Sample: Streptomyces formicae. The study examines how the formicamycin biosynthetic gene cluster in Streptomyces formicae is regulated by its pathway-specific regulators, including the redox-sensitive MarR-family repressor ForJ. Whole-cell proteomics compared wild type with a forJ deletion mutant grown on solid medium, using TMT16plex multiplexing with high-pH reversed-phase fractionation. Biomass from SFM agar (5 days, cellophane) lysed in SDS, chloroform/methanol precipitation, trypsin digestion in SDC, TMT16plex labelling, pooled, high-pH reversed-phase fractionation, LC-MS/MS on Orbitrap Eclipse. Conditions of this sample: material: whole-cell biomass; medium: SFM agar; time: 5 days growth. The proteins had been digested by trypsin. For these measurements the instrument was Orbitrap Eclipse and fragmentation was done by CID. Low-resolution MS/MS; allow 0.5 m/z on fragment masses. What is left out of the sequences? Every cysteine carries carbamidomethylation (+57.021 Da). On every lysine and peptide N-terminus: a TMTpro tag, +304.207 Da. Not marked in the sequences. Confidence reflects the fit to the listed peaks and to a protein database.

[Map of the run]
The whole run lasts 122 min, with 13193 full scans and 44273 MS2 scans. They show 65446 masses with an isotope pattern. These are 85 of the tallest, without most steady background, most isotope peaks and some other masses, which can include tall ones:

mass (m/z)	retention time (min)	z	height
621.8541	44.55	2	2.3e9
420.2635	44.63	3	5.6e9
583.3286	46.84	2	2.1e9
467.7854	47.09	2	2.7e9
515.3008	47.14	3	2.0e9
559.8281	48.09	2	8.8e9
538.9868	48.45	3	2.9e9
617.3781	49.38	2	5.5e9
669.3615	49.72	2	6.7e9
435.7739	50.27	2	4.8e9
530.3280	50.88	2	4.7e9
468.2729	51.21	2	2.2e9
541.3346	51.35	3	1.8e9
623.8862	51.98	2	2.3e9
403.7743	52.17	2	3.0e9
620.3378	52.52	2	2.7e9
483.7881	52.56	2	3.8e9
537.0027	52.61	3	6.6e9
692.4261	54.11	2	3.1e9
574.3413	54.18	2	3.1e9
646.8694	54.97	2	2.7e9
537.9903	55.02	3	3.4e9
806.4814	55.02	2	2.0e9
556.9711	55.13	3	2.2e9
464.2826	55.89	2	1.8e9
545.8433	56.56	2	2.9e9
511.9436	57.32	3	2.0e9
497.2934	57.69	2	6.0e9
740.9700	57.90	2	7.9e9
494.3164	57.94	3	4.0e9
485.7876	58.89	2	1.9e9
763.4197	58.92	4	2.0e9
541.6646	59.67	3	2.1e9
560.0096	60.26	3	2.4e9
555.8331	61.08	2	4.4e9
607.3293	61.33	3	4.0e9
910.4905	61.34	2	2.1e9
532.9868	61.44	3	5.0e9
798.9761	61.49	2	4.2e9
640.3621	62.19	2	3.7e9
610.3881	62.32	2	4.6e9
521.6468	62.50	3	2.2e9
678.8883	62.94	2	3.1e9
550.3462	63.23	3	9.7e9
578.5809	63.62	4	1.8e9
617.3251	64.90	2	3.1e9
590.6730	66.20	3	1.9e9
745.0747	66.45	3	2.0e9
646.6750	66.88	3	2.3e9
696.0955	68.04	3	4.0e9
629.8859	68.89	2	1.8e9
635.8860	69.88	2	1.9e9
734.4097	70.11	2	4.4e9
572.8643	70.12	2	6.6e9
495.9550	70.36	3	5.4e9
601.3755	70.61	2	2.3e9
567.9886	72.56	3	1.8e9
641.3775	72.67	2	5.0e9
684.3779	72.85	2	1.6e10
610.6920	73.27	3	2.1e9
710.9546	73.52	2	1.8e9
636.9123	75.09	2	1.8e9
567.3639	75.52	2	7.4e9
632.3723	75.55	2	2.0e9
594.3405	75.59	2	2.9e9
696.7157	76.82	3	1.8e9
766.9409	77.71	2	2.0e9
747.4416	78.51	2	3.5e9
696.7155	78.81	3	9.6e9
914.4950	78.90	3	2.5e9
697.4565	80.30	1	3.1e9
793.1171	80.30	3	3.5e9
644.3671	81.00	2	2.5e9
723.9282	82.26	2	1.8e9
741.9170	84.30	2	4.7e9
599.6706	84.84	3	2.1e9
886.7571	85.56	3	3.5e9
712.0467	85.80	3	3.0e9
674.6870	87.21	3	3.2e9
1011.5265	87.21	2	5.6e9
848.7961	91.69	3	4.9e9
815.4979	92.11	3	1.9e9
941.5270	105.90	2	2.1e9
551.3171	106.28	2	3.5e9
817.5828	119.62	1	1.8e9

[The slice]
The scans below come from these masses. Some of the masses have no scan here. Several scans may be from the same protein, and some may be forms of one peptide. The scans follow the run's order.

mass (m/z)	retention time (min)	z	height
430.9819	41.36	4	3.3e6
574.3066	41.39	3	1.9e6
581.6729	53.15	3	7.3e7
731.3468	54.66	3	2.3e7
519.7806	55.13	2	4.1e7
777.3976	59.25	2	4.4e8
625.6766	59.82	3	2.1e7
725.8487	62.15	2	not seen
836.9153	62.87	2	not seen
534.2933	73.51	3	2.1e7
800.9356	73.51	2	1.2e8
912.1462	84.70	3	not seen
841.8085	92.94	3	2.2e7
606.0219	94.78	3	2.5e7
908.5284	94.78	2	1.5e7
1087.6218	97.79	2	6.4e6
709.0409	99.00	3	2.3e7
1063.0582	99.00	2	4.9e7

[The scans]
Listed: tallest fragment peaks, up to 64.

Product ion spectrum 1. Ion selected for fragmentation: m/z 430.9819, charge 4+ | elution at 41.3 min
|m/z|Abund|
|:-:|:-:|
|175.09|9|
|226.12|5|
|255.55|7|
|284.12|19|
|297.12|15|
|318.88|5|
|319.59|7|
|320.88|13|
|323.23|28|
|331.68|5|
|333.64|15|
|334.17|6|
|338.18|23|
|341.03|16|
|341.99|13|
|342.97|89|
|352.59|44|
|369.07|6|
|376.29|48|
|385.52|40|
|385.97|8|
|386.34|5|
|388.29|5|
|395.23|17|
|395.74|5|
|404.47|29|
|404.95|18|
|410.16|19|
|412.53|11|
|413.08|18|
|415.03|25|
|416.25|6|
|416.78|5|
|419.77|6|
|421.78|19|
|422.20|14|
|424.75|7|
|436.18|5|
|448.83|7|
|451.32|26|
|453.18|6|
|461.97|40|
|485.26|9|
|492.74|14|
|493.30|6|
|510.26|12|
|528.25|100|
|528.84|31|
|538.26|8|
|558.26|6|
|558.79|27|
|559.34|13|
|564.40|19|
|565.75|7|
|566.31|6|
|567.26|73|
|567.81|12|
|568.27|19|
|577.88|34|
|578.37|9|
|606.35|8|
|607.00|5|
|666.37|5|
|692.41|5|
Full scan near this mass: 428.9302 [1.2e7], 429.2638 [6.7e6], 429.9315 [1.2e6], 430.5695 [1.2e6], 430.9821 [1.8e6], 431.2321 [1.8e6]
Fragment assignments:
175.09: y1 +R
338.18: y2 +Y
453.18: y3 +D
510.26: y4 +G
567.26: y5 +G
666.37: y6 +V
333.64: y6^2+
492.74: b6^2+
528.25: b7^2+ +A
352.59: b7^3+
577.88: b8^2+ +V
385.52: b8^3+
606.35: b9^2+ +G
692.41: b11^2+ +GD
461.97: b11^3+
559.34: b2-NH3
Best match: DRTHGIAVGGDYR
How sure: firm
Protein: Putative oxidoreductase (Putative secreted protein) (KY5_7082, A0A291QJV4)

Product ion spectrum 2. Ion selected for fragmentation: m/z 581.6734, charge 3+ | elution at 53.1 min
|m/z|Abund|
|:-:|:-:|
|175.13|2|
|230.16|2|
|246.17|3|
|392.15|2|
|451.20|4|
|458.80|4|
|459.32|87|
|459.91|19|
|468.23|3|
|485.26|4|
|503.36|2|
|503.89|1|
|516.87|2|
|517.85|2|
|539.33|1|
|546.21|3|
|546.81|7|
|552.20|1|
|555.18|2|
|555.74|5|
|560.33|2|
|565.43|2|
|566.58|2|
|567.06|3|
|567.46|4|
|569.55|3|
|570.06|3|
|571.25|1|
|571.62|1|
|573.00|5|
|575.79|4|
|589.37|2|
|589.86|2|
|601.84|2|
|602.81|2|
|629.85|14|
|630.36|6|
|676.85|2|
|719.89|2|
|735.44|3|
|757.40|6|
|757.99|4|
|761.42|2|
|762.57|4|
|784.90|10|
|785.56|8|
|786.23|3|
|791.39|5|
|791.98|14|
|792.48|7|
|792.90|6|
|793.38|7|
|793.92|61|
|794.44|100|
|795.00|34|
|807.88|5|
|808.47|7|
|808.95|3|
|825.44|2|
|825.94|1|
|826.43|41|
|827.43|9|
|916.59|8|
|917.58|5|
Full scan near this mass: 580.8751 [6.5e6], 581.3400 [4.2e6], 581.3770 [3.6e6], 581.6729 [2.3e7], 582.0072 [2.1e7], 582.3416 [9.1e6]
Fragment assignments:
485.26: y4
459.32: y5^2+ +K
567.46: y7^2+ +TD
826.43: b5
629.85: b6^2+ +K
735.44: b8^2+ +PN
784.90: b9^2+ +V
468.23: y4-NH3
827.43: b5 13C
Best match: SFATDKPNVR
How sure: firm
Protein: Xylose isomerase-like TIM barrel domain-containing protein (KY5_6940, A0A291QK58)

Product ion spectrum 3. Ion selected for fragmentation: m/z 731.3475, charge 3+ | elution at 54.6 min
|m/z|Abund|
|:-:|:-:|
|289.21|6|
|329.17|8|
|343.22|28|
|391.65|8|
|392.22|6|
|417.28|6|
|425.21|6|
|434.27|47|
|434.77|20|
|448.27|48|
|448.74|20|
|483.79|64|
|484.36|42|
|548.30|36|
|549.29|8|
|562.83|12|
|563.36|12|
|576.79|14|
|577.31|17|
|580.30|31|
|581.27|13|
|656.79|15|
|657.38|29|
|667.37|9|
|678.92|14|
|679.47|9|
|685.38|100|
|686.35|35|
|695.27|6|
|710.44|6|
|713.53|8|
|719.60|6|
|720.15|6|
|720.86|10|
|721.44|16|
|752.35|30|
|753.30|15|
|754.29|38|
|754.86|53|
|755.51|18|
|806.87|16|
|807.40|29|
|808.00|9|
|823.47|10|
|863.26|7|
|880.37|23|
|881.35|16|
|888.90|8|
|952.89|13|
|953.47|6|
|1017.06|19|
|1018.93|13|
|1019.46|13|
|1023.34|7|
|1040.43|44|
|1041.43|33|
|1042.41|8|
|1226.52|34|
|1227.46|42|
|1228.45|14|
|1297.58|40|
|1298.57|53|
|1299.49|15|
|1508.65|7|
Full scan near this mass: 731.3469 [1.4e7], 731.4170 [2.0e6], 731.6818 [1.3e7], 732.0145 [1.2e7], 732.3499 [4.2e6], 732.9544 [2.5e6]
Fragment assignments:
289.21: y3 +GGR
417.28: y4 +Q
580.30: y5 +Y
695.27: y6 +D
752.35: y7 +G
1040.43: y9 +CQ
1226.52: y10 +W
1297.58: y11 +A
754.29: y13^2+ +PI
548.30: b3 +AGD
685.38: b4 +H
343.22: b4^2+
391.65: b5^2+ +P
448.27: b6^2+ +I
483.79: b7^2+ +A
576.79: b8^2+ +W
656.79: b9^2+ +C
720.86: b10^2+ +Q
806.87: b12^2+ +GD
888.90: b13^2+ +Y
952.89: b14^2+ +Q
563.36: y5-NH3
1023.34: y9-NH3
667.37: b4-H2O
880.37: y8 or y15^2+
549.29: b3 13C
581.27: y5 13C
686.35: b4 13C
753.30: y7 13C
1041.43: y9 13C
Best match: AGDHPIAWCQGDYQGGR
How sure: firm
Protein: Cytochrome (KY5_6932, A0A291QJF7)

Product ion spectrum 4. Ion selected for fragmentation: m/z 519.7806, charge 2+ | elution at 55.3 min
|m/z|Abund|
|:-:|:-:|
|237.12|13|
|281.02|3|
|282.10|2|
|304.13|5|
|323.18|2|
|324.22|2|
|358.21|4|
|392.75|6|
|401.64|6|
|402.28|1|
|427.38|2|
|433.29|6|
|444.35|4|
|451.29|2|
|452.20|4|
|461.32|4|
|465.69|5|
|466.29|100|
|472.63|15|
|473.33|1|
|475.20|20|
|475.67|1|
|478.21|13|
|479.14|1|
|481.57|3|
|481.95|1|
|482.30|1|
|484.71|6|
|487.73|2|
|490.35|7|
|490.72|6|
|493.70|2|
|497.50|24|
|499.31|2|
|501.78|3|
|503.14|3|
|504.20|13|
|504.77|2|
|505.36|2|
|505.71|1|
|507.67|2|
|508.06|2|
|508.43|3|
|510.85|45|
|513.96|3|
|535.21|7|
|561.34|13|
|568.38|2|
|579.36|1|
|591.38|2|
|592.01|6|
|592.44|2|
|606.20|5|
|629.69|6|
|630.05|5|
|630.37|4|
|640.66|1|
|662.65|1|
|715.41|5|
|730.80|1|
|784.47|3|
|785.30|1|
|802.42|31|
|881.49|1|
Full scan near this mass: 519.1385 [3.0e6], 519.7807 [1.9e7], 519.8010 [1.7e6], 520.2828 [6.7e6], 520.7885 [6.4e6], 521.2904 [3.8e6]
Fragment assignments:
237.12: y2 +FA
478.21: y5 +PGS
535.21: y6 +G
606.20: y7 +A
433.29: b1 +Q
504.20: b2 +A
561.34: b3 +G
715.41: b5 +PG
802.42: b6 +S
784.47: b6-H2O
630.37: a4
510.85: precursor-H2O^2+
479.14: y5 13C
Best match: QAGPGSFA
How sure: firm
Protein: Cytochrome (KY5_6932, A0A291QJF7)

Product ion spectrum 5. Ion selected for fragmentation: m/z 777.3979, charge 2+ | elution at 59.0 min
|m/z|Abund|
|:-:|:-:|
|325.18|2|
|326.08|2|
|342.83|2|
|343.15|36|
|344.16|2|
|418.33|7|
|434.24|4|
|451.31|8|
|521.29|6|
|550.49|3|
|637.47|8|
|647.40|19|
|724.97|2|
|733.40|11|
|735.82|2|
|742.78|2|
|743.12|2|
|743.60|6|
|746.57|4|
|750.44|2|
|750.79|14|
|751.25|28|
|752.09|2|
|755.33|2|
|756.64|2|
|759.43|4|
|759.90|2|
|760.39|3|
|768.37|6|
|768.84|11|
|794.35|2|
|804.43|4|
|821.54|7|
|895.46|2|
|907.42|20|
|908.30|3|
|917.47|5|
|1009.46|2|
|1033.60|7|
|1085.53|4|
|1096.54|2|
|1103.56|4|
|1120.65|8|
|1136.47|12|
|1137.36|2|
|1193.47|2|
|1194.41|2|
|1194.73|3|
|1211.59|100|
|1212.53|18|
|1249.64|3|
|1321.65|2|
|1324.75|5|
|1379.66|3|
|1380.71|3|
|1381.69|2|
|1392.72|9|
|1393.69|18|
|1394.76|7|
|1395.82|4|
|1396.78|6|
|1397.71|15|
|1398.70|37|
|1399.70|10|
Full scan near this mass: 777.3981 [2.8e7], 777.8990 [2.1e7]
Fragment assignments:
343.15: y3 +PAR
907.42: y8
1136.47: y10 +ND
418.33: b1 +I
647.40: b3 +ND
794.35: b4 +F
895.46: b5 +T
1009.46: b6 +N
1096.54: b7 +S
1211.59: b8 +D
1379.66: b10 +PA
325.18: y3-H2O
768.37: precursor-H2O^2+
908.30: y8 13C
1137.36: y10 13C
1212.53: b8 13C
1380.71: b10 13C
Best match: INDFTNSDPAR
How sure: firm
Protein: Cytochrome (KY5_6932, A0A291QJF7)

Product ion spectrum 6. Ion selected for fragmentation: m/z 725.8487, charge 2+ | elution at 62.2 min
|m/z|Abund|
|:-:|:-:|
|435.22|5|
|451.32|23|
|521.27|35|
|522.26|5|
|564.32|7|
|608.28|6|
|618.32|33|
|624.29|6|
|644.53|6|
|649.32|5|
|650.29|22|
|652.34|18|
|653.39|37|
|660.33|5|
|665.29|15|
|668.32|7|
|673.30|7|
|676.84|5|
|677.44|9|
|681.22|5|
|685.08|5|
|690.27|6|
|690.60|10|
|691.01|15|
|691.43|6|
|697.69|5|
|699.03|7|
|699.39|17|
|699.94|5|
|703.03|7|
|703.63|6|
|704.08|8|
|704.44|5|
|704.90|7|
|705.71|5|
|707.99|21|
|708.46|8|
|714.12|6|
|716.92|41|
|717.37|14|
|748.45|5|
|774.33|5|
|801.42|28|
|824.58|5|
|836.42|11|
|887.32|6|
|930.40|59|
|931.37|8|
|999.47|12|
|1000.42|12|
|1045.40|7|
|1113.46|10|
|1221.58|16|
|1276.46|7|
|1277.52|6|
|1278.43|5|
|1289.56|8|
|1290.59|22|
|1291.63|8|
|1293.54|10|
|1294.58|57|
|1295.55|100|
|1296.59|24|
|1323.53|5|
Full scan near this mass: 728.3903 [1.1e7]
Fragment assignments:
801.42: y5
930.40: y6 +E
1045.40: y7 +D
521.27: b2 +TD
650.29: b3 +E
836.42: b4 +W
999.47: b5 +Y
1113.46: b6 +N
1276.46: b7 +Y
435.22: y3-NH3
716.92: precursor-H2O^2+
522.26: b2 13C
931.37: y6 13C
1277.52: b7 13C
Best match: TDEWYNYR
How sure: firm
Protein: Cytochrome (KY5_6932, A0A291QJF7)

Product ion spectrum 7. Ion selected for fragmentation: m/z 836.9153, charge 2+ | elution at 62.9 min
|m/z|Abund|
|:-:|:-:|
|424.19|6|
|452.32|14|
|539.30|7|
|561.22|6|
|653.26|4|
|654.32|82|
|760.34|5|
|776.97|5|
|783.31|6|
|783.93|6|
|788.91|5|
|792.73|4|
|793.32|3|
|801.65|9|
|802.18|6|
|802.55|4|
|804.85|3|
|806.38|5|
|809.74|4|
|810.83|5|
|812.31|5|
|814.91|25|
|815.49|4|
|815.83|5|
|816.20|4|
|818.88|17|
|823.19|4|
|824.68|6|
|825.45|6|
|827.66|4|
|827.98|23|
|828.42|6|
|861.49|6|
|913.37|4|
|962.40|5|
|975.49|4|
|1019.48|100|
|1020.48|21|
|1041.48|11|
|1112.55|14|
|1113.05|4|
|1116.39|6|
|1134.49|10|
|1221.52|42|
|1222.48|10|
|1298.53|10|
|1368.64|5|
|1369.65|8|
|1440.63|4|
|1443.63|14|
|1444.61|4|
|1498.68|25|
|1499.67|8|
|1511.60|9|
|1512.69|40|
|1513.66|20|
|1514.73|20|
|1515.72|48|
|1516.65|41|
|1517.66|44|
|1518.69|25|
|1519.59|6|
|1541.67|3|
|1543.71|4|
Fragment assignments:
561.22: y4
760.34: y6 +QA
861.49: y7 +T
962.40: y8 +T
1019.48: y9 +G
1134.49: y10 +D
1221.52: y11 +S
452.32: b1 +F
539.30: b2 +S
654.32: b3 +D
812.31: b5 +GT
913.37: b6 +T
1041.48: b7 +Q
1112.55: b8 +A
1298.53: b9 +W
1369.65: b10 +A
1498.68: b11 +E
1116.39: y10-H2O
424.19: a1
827.98: precursor-H2O^2+
1020.48: y9 13C
1222.48: y11 13C
1499.67: b11 13C
Best match: FSDGTTQAWAER
How sure: firm
Protein: Formiminoglutamic iminohydrolase (KY5_3256c, A0A291QA06)

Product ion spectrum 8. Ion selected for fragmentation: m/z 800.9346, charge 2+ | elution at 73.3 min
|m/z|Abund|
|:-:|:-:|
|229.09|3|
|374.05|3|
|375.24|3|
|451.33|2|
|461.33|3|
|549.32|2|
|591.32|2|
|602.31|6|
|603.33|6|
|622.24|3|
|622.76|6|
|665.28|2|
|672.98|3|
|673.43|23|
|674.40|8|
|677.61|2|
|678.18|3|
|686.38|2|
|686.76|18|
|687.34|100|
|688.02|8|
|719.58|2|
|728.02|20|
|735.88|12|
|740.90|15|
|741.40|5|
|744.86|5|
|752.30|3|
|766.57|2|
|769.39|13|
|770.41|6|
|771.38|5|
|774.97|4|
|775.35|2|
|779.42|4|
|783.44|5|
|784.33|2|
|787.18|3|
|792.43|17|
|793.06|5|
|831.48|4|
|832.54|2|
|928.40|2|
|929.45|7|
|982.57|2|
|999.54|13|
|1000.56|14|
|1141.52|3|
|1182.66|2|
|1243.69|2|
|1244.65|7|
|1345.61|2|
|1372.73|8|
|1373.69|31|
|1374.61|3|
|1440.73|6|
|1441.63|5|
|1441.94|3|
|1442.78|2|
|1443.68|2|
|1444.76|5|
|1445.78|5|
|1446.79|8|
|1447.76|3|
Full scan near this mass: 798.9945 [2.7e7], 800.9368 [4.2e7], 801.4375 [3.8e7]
Fragment assignments:
229.09: y2 +PL
602.31: y5 +PFE
461.33: b1 +R
831.48: b5
999.54: b7 +PA
1243.69: b9 +PF
1372.73: b10 +E
687.34: b10^2+
735.88: b11^2+ +P
982.57: b7-NH3
673.43: b3 or y6
832.54: b5 13C
Best match: RPDGTPAPFEPL
How sure: firm
Protein: Xylose isomerase-like TIM barrel domain-containing protein (KY5_6940, A0A291QK58)

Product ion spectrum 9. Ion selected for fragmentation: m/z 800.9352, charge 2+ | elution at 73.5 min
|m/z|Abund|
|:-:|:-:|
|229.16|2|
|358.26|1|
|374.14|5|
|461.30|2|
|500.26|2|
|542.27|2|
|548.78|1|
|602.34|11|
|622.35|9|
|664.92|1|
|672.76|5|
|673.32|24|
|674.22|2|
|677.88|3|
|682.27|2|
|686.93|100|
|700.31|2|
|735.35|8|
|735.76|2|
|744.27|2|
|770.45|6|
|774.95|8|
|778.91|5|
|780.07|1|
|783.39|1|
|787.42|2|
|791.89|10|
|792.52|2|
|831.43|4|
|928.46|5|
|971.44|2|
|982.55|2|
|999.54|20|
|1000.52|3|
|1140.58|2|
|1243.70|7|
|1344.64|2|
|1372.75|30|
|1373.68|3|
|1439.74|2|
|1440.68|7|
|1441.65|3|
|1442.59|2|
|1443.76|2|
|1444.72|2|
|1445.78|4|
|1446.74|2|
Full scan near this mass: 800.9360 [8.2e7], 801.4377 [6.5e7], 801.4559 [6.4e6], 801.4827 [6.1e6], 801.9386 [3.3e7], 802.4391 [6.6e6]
Same precursor as scan 8 and at about the same time. Shared peaks include that scan's b1, b5, b7, b9, b10, b10^2+, y2 and y5.
Fragment assignments:
229.16: y2 +PL
358.26: y3 +E
602.34: y5 +PF
770.45: y7 +PA
461.30: b1 +R
831.43: b5
999.54: b7 +PA
1243.70: b9 +PF
622.35: b9^2+
1372.75: b10 +E
686.93: b10^2+
735.35: b11^2+ +P
982.55: b7-NH3
673.32: y6 or b3
791.89: precursor-H2O^2+
1000.52: b7 13C
1373.68: b10 13C
Best match: RPDGTPAPFEPL
How sure: firm
Protein: Xylose isomerase-like TIM barrel domain-containing protein (KY5_6940, A0A291QK58)

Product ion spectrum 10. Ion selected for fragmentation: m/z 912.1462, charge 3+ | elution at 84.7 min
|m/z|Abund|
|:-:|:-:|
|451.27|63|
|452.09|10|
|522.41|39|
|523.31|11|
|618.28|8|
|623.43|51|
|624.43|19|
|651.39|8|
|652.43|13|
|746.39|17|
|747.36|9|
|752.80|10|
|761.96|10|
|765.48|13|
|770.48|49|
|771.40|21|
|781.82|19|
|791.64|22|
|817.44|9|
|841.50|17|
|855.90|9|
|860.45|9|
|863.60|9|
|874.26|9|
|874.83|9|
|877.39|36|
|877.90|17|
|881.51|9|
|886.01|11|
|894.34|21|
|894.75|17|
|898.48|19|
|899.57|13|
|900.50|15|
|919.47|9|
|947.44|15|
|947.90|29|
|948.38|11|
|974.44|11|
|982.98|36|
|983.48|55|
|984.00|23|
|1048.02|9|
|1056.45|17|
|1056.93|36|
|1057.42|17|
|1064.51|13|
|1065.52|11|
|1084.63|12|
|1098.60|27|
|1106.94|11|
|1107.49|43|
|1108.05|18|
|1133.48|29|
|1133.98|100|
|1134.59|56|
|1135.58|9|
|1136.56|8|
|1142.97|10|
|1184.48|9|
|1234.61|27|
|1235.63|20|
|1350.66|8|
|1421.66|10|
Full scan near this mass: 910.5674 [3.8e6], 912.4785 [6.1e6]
Fragment assignments:
451.27: y1 +K
522.41: y2 +A
623.43: y3 +T
770.48: y4 +F
841.50: y5 +A
898.48: y6 +G
1084.63: y8 +DA
746.39: b5
860.45: b6 +N
1064.51: b8 +GF
1234.61: b10 +AV
618.28: b10^2+
947.90: b17^2+
983.48: b18^2+ +A
1056.93: b19^2+ +F
1107.49: b20^2+ +T
881.51: y6-NH3
900.50: b7-NH3 or y15-H2O^2+
452.09: y1 13C
523.31: y2 13C
624.43: y3 13C
747.36: b5 13C
771.40: y4 13C
899.57: y6 13C
1065.52: b8 13C
1235.63: b10 13C
Best match: ELGAANGFAVDATEDAGAFTAK
How sure: firm
Protein: Cytochrome (KY5_6932, A0A291QJF7)

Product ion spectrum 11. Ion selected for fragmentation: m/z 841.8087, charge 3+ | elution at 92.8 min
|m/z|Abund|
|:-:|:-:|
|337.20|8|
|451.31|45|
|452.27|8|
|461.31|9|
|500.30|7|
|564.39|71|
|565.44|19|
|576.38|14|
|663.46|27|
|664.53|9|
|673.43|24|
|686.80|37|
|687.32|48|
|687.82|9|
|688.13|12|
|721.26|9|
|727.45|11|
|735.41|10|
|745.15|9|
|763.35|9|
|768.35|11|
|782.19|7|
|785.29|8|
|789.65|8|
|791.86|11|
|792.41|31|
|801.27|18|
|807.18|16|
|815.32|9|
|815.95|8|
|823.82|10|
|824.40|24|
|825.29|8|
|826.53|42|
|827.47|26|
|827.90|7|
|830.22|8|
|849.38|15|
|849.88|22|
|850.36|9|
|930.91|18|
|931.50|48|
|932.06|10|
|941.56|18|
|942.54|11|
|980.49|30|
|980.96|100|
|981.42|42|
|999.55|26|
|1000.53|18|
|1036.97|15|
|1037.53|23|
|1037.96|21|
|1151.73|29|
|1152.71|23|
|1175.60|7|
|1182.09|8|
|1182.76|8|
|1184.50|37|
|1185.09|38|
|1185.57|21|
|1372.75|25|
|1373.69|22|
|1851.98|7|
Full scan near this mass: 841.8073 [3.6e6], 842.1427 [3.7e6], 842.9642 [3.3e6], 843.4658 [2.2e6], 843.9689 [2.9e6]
Relative to scan 9, this peptide measures about 922.55 Da heavier. Recurring here: scan 9's b1, b7, b10, b10^2+ and b11^2+. Shifted by that mass: scan 9's y2 to 1151.73 (y7 here).
Fragment assignments:
451.31: y1 +K
564.39: y2 +L
663.46: y3 +V
826.53: y4 +Y
941.56: y5 +D
1151.73: y7 +PL
576.38: y7^2+
763.35: y10^2+ +PFE
461.31: b1 +R
673.43: b3 +PD
337.20: b3^2+
999.55: b7
500.30: b7^2+
1372.75: b10 +PFE
687.32: b10^2+
735.41: b11^2+ +P
792.41: b12^2+ +L
849.88: b13^2+ +D
930.91: b14^2+ +Y
980.96: b15^2+ +V
1036.97: b16^2+ +L
789.65: y11-H2O^2+
452.27: y1 13C
565.44: y2 13C
664.53: y3 13C
827.47: y4 13C
942.54: y5 13C
1000.53: b7 13C
1152.71: y7 13C
1373.69: b10 13C
Best match: RPDGTPAPFEPLDYVLK
How sure: firm
Protein: Xylose isomerase-like TIM barrel domain-containing protein (KY5_6940, A0A291QK58)

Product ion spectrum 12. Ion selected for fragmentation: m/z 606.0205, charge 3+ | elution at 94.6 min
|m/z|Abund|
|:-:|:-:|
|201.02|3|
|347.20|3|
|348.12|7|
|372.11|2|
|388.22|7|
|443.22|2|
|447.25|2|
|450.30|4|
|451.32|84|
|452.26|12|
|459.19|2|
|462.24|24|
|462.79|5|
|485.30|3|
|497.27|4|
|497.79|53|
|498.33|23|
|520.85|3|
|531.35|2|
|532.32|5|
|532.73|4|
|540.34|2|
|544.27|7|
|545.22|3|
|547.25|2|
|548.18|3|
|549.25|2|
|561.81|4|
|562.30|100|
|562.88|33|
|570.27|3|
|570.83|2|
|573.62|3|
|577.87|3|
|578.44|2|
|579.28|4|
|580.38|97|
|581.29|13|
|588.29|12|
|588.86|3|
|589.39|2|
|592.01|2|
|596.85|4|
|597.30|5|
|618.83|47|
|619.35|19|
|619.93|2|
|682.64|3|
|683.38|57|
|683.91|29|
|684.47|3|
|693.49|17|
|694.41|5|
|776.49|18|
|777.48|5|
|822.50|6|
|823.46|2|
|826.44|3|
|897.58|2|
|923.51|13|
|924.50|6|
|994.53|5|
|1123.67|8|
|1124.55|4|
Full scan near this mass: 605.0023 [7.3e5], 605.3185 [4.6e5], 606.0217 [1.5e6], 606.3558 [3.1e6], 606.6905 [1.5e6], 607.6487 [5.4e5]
Fragment assignments:
451.32: y1 +K
693.49: y3 +LE
347.20: y3^2+
822.50: y4 +E
447.25: y5^2+ +A
520.85: y6^2+ +F
570.27: y7^2+ +V
776.49: b5
923.51: b6 +F
462.24: b6^2+
994.53: b7 +A
497.79: b7^2+
1123.67: b8 +E
683.38: b10^2+ +LE
562.30: b8^2+ or b3-H2O
580.38: y2 or b3
618.83: b9^2+ or y8^2+
452.26: y1 13C
694.41: y3 13C
777.48: b5 13C
823.46: y4 13C
924.50: b6 13C
1124.55: b8 13C
Best match: GFAPVFAELEK
How sure: firm
Protein: Xylose isomerase-like TIM barrel domain-containing protein (KY5_6940, A0A291QK58)

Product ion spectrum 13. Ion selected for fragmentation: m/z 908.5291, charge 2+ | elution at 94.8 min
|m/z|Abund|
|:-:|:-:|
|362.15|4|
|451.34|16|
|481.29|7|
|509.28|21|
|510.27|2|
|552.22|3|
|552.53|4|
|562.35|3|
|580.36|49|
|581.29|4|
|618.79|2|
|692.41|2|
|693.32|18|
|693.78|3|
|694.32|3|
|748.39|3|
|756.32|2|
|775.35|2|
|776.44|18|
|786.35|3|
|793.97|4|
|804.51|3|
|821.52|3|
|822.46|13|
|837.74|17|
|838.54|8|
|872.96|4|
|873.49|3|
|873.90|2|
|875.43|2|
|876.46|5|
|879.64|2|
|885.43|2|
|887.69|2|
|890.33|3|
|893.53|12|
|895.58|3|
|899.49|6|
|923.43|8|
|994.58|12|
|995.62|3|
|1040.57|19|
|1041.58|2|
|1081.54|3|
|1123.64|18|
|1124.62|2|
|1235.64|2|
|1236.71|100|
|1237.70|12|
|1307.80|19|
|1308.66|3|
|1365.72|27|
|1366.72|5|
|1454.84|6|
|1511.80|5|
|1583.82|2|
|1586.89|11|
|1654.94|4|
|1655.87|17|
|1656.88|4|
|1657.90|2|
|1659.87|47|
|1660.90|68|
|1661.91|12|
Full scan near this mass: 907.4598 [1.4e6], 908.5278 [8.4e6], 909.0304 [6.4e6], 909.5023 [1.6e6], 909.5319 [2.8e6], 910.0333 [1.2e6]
The same neutral mass as scan 12, in a different charge state and at about the same time. Recurring here: that scan's b5, b6, b7, b8, y1, y3 and y4.
Fragment assignments:
451.34: y1 +K
693.32: y3 +LE
822.46: y4 +E
893.53: y5 +A
1040.57: y6 +F
1236.71: y8 +PV
1307.80: y9 +A
1454.84: y10 +F
362.15: b1 +G
509.28: b2 +F
776.44: b5 +APV
923.43: b6 +F
994.58: b7 +A
1123.64: b8 +E
1365.72: b10 +LE
804.51: y4-H2O
875.43: y5-H2O
876.46: y5-NH3
481.29: a2
552.22: a3
748.39: a5
895.58: a6
580.36: y2 or b3
899.49: precursor-H2O^2+
510.27: b2 13C
995.62: b7 13C
1041.58: y6 13C
1124.62: b8 13C
1237.70: y8 13C
1308.66: y9 13C
1366.72: b10 13C
Best match: GFAPVFAELEK
How sure: firm
Protein: Xylose isomerase-like TIM barrel domain-containing protein (KY5_6940, A0A291QK58)

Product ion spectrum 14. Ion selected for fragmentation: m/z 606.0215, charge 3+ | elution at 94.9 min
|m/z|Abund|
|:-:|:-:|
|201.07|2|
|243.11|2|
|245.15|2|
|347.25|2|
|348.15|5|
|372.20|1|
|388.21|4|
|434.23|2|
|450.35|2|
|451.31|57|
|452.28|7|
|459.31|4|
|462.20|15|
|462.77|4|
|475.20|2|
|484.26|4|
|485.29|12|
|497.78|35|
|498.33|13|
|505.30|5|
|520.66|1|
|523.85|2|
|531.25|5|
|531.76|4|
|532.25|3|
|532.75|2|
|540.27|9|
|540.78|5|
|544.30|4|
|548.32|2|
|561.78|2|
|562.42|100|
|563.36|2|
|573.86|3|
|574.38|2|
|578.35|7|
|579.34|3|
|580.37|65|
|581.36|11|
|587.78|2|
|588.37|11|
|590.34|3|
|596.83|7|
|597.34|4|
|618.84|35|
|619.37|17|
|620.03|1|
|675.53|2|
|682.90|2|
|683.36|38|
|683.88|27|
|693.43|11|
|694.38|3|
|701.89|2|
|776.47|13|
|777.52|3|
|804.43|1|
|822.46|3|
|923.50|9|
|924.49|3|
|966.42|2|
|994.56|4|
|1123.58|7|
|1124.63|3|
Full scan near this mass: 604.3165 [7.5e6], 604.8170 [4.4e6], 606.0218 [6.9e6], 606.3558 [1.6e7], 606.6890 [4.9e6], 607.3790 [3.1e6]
The same neutral mass as scan 13, in a different charge state and at about the same time. The peaks in common include that scan's b5, b6, b7, b8, y1, y3 and y4.
Fragment assignments:
451.31: y1 +K
693.43: y3 +LE
347.25: y3^2+
822.46: y4 +E
776.47: b5
923.50: b6 +F
462.20: b6^2+
994.56: b7 +A
497.78: b7^2+
1123.58: b8 +E
562.42: b8^2+
683.36: b10^2+ +LE
580.37: y2 or b3
618.84: y8^2+ or b9^2+
452.28: y1 13C
694.38: y3 13C
777.52: b5 13C
924.49: b6 13C
1124.63: b8 13C
Best match: GFAPVFAELEK
How sure: firm
Protein: Xylose isomerase-like TIM barrel domain-containing protein (KY5_6940, A0A291QK58)

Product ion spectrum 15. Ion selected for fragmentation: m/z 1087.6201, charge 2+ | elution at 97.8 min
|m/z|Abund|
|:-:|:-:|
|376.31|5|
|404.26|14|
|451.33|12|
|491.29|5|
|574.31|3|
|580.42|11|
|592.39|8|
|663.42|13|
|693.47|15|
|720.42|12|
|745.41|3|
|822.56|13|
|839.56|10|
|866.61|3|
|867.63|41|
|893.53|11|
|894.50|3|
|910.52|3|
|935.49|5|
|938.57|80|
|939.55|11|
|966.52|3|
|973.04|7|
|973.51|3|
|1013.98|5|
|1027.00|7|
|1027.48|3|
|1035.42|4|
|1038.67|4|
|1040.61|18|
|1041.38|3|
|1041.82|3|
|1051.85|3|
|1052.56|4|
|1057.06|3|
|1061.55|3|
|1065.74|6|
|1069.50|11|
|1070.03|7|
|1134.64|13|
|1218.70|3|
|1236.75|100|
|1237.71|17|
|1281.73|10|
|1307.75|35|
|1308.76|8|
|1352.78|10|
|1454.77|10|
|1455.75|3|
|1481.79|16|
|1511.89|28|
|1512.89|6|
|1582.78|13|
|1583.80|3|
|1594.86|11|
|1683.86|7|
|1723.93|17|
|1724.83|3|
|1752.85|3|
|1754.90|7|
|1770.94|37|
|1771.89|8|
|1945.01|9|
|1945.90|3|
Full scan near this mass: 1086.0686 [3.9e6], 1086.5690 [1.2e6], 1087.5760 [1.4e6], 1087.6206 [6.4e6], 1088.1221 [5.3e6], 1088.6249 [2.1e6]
Relative to scan 13, the neutral mass is about 358.18 Da heavier. Shared peaks include that scan's y1, y3, y4, y5, y6, y8, y9 and y10. Moved by the same mass: that scan's b1 to 720.42 (b5 here), b2 to 867.63 (b6 here), b5 to 1134.64 (b9 here), b6 to 1281.73 (b10 here), b7 to 1352.78 (b11 here).
Fragment assignments:
451.33: y1 +K
580.42: y2 +E
693.47: y3 +L
822.56: y4 +E
893.53: y5 +A
1040.61: y6 +F
1236.75: y8 +PV
1307.75: y9 +A
1454.77: y10 +F
1511.89: y11 +G
1582.78: y12 +A
1683.86: y13 +T
1770.94: y14 +S
404.26: b1 +V
491.29: b2 +S
592.39: b3 +T
663.42: b4 +A
720.42: b5 +G
867.63: b6 +F
938.57: b7 +A
1134.64: b9 +PV
1281.73: b10 +F
1352.78: b11 +A
1481.79: b12 +E
1594.86: b13 +L
1723.93: b14 +E
1218.70: y8-H2O
574.31: b3-H2O
376.31: a1
839.56: a6
910.52: a7
894.50: y5 13C
939.55: b7 13C
1237.71: y8 13C
1308.76: y9 13C
1455.75: y10 13C
1512.89: y11 13C
1583.80: y12 13C
1724.83: b14 13C
1771.89: y14 13C
Best match: VSTAGFAPVFAELEK
How sure: firm
Protein: Xylose isomerase-like TIM barrel domain-containing protein (KY5_6940, A0A291QK58)

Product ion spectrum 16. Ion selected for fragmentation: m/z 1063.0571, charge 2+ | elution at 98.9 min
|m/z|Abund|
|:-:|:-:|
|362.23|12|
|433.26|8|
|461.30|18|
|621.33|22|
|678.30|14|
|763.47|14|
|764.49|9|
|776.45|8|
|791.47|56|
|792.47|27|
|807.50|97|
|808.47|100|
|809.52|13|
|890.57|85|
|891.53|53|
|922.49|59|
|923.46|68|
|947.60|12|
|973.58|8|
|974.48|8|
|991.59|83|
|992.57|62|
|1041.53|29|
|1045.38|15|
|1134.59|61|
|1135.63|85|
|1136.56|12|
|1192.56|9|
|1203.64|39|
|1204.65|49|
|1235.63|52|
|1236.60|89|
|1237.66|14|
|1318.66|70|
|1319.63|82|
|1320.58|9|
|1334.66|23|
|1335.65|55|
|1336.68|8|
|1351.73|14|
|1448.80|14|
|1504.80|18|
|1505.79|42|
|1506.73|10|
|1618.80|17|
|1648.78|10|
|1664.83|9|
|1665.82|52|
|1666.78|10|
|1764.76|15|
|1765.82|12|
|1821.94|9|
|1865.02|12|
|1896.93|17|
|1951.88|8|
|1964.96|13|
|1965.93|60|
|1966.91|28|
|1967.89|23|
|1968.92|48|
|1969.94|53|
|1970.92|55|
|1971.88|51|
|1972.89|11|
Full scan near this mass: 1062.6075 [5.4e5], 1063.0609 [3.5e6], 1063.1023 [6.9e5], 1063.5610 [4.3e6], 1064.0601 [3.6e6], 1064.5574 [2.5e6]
Fragment assignments:
807.50: y6
922.49: y7 +D
1134.59: y9 +PD
1235.63: y10 +T
1334.66: y11 +V
1664.83: y14 +CGL
362.23: b1 +G
461.30: b2 +V
678.30: b4 +CG
791.47: b5 +L
890.57: b6 +V
991.59: b7 +T
1203.64: b9 +PD
1318.66: b10 +D
973.58: b7-H2O
974.48: b7-NH3
433.26: a2
763.47: a5
621.33: b3 or y5
1504.80: y13 or b11
792.47: b5 13C
891.53: b6 13C
992.57: b7 13C
Best match: GVCGLVTPDDWLFVSR
How sure: firm
Protein: FHA domain-containing protein (KY5_2406c, A0A291Q7L5)

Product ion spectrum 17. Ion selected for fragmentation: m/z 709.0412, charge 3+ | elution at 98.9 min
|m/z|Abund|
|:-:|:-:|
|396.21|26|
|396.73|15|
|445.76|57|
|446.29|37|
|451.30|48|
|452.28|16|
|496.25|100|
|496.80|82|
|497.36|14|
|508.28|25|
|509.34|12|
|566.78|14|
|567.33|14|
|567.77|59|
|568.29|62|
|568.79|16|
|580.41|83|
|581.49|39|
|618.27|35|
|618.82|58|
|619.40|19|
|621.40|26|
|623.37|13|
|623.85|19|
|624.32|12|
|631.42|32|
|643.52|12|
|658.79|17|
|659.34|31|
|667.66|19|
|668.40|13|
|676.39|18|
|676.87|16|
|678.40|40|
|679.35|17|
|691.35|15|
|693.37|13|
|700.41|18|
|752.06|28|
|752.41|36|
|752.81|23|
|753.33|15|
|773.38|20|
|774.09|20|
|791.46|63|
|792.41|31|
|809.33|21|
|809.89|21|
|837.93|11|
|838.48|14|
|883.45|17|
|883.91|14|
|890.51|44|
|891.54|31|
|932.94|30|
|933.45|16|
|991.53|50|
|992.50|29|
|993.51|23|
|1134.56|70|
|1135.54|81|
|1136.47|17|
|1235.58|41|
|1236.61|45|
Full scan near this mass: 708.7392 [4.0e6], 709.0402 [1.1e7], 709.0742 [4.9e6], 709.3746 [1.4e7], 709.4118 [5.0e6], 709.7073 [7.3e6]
The same neutral mass as scan 16, in a different charge state and at about the same time. Shared peaks include that scan's b4, b5, b6, b7, y9 and y10.
Fragment assignments:
508.28: y4
621.40: y5 +L
1134.56: y9
567.77: y9^2+
1235.58: y10 +T
618.27: y10^2+
678.40: b4
791.46: b5 +L
890.51: b6 +V
991.53: b7 +T
809.33: b12^2+
883.45: b13^2+ +F
932.94: b14^2+ +V
773.38: b5-H2O
509.34: y4 13C
679.35: b4 13C
792.41: b5 13C
891.54: b6 13C
992.50: b7 13C
Best match: GVCGLVTPDDWLFVSR
How sure: good
Protein: FHA domain-containing protein (KY5_2406c, A0A291Q7L5)

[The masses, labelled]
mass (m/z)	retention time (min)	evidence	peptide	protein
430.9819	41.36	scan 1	DRTHGIAVGGDYR	Putative oxidoreductase (Putative secreted protein) (A0A291QJV4)
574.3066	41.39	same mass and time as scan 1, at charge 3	DRTHGIAVGGDYR	Putative oxidoreductase (Putative secreted protein) (A0A291QJV4)
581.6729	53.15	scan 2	SFATDKPNVR	Xylose isomerase-like TIM barrel domain-containing protein (A0A291QK58)
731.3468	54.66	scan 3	AGDHPIAWCQGDYQGGR	Cytochrome (A0A291QJF7)
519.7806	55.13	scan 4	QAGPGSFA	Cytochrome (A0A291QJF7)
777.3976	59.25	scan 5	INDFTNSDPAR	Cytochrome (A0A291QJF7)
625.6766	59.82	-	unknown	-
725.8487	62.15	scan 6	TDEWYNYR	Cytochrome (A0A291QJF7)
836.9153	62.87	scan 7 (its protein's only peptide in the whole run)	FSDGTTQAWAER	Formiminoglutamic iminohydrolase (A0A291QA06) (rests on one peptide)
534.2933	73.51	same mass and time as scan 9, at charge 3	RPDGTPAPFEPL	Xylose isomerase-like TIM barrel domain-containing protein (A0A291QK58)
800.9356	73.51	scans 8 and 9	RPDGTPAPFEPL	Xylose isomerase-like TIM barrel domain-containing protein (A0A291QK58)
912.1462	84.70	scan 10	ELGAANGFAVDATEDAGAFTAK	Cytochrome (A0A291QJF7)
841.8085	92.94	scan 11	RPDGTPAPFEPLDYVLK	Xylose isomerase-like TIM barrel domain-containing protein (A0A291QK58)
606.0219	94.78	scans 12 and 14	GFAPVFAELEK	Xylose isomerase-like TIM barrel domain-containing protein (A0A291QK58)
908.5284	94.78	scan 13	GFAPVFAELEK	Xylose isomerase-like TIM barrel domain-containing protein (A0A291QK58)
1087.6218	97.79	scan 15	VSTAGFAPVFAELEK	Xylose isomerase-like TIM barrel domain-containing protein (A0A291QK58)
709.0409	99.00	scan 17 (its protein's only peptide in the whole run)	GVCGLVTPDDWLFVSR	FHA domain-containing protein (A0A291Q7L5) (rests on one peptide)
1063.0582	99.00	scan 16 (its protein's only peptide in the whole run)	GVCGLVTPDDWLFVSR	FHA domain-containing protein (A0A291Q7L5) (rests on one peptide)

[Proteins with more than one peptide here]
- Scans 2, 8, 9, 11, 12, 13, 14 and 15: 5 peptides of Xylose isomerase-like TIM barrel domain-containing protein (KY5_6940, A0A291QK58). These scans cover residues 77-91, 210-219 and 252-268 of its 354 residues.
- Scans 3, 4, 5, 6 and 10: 5 peptides of Cytochrome (KY5_6932, A0A291QJF7). These scans cover residues 63-84, 176-183, 207-223, 282-289 and 409-419 of its 464 residues.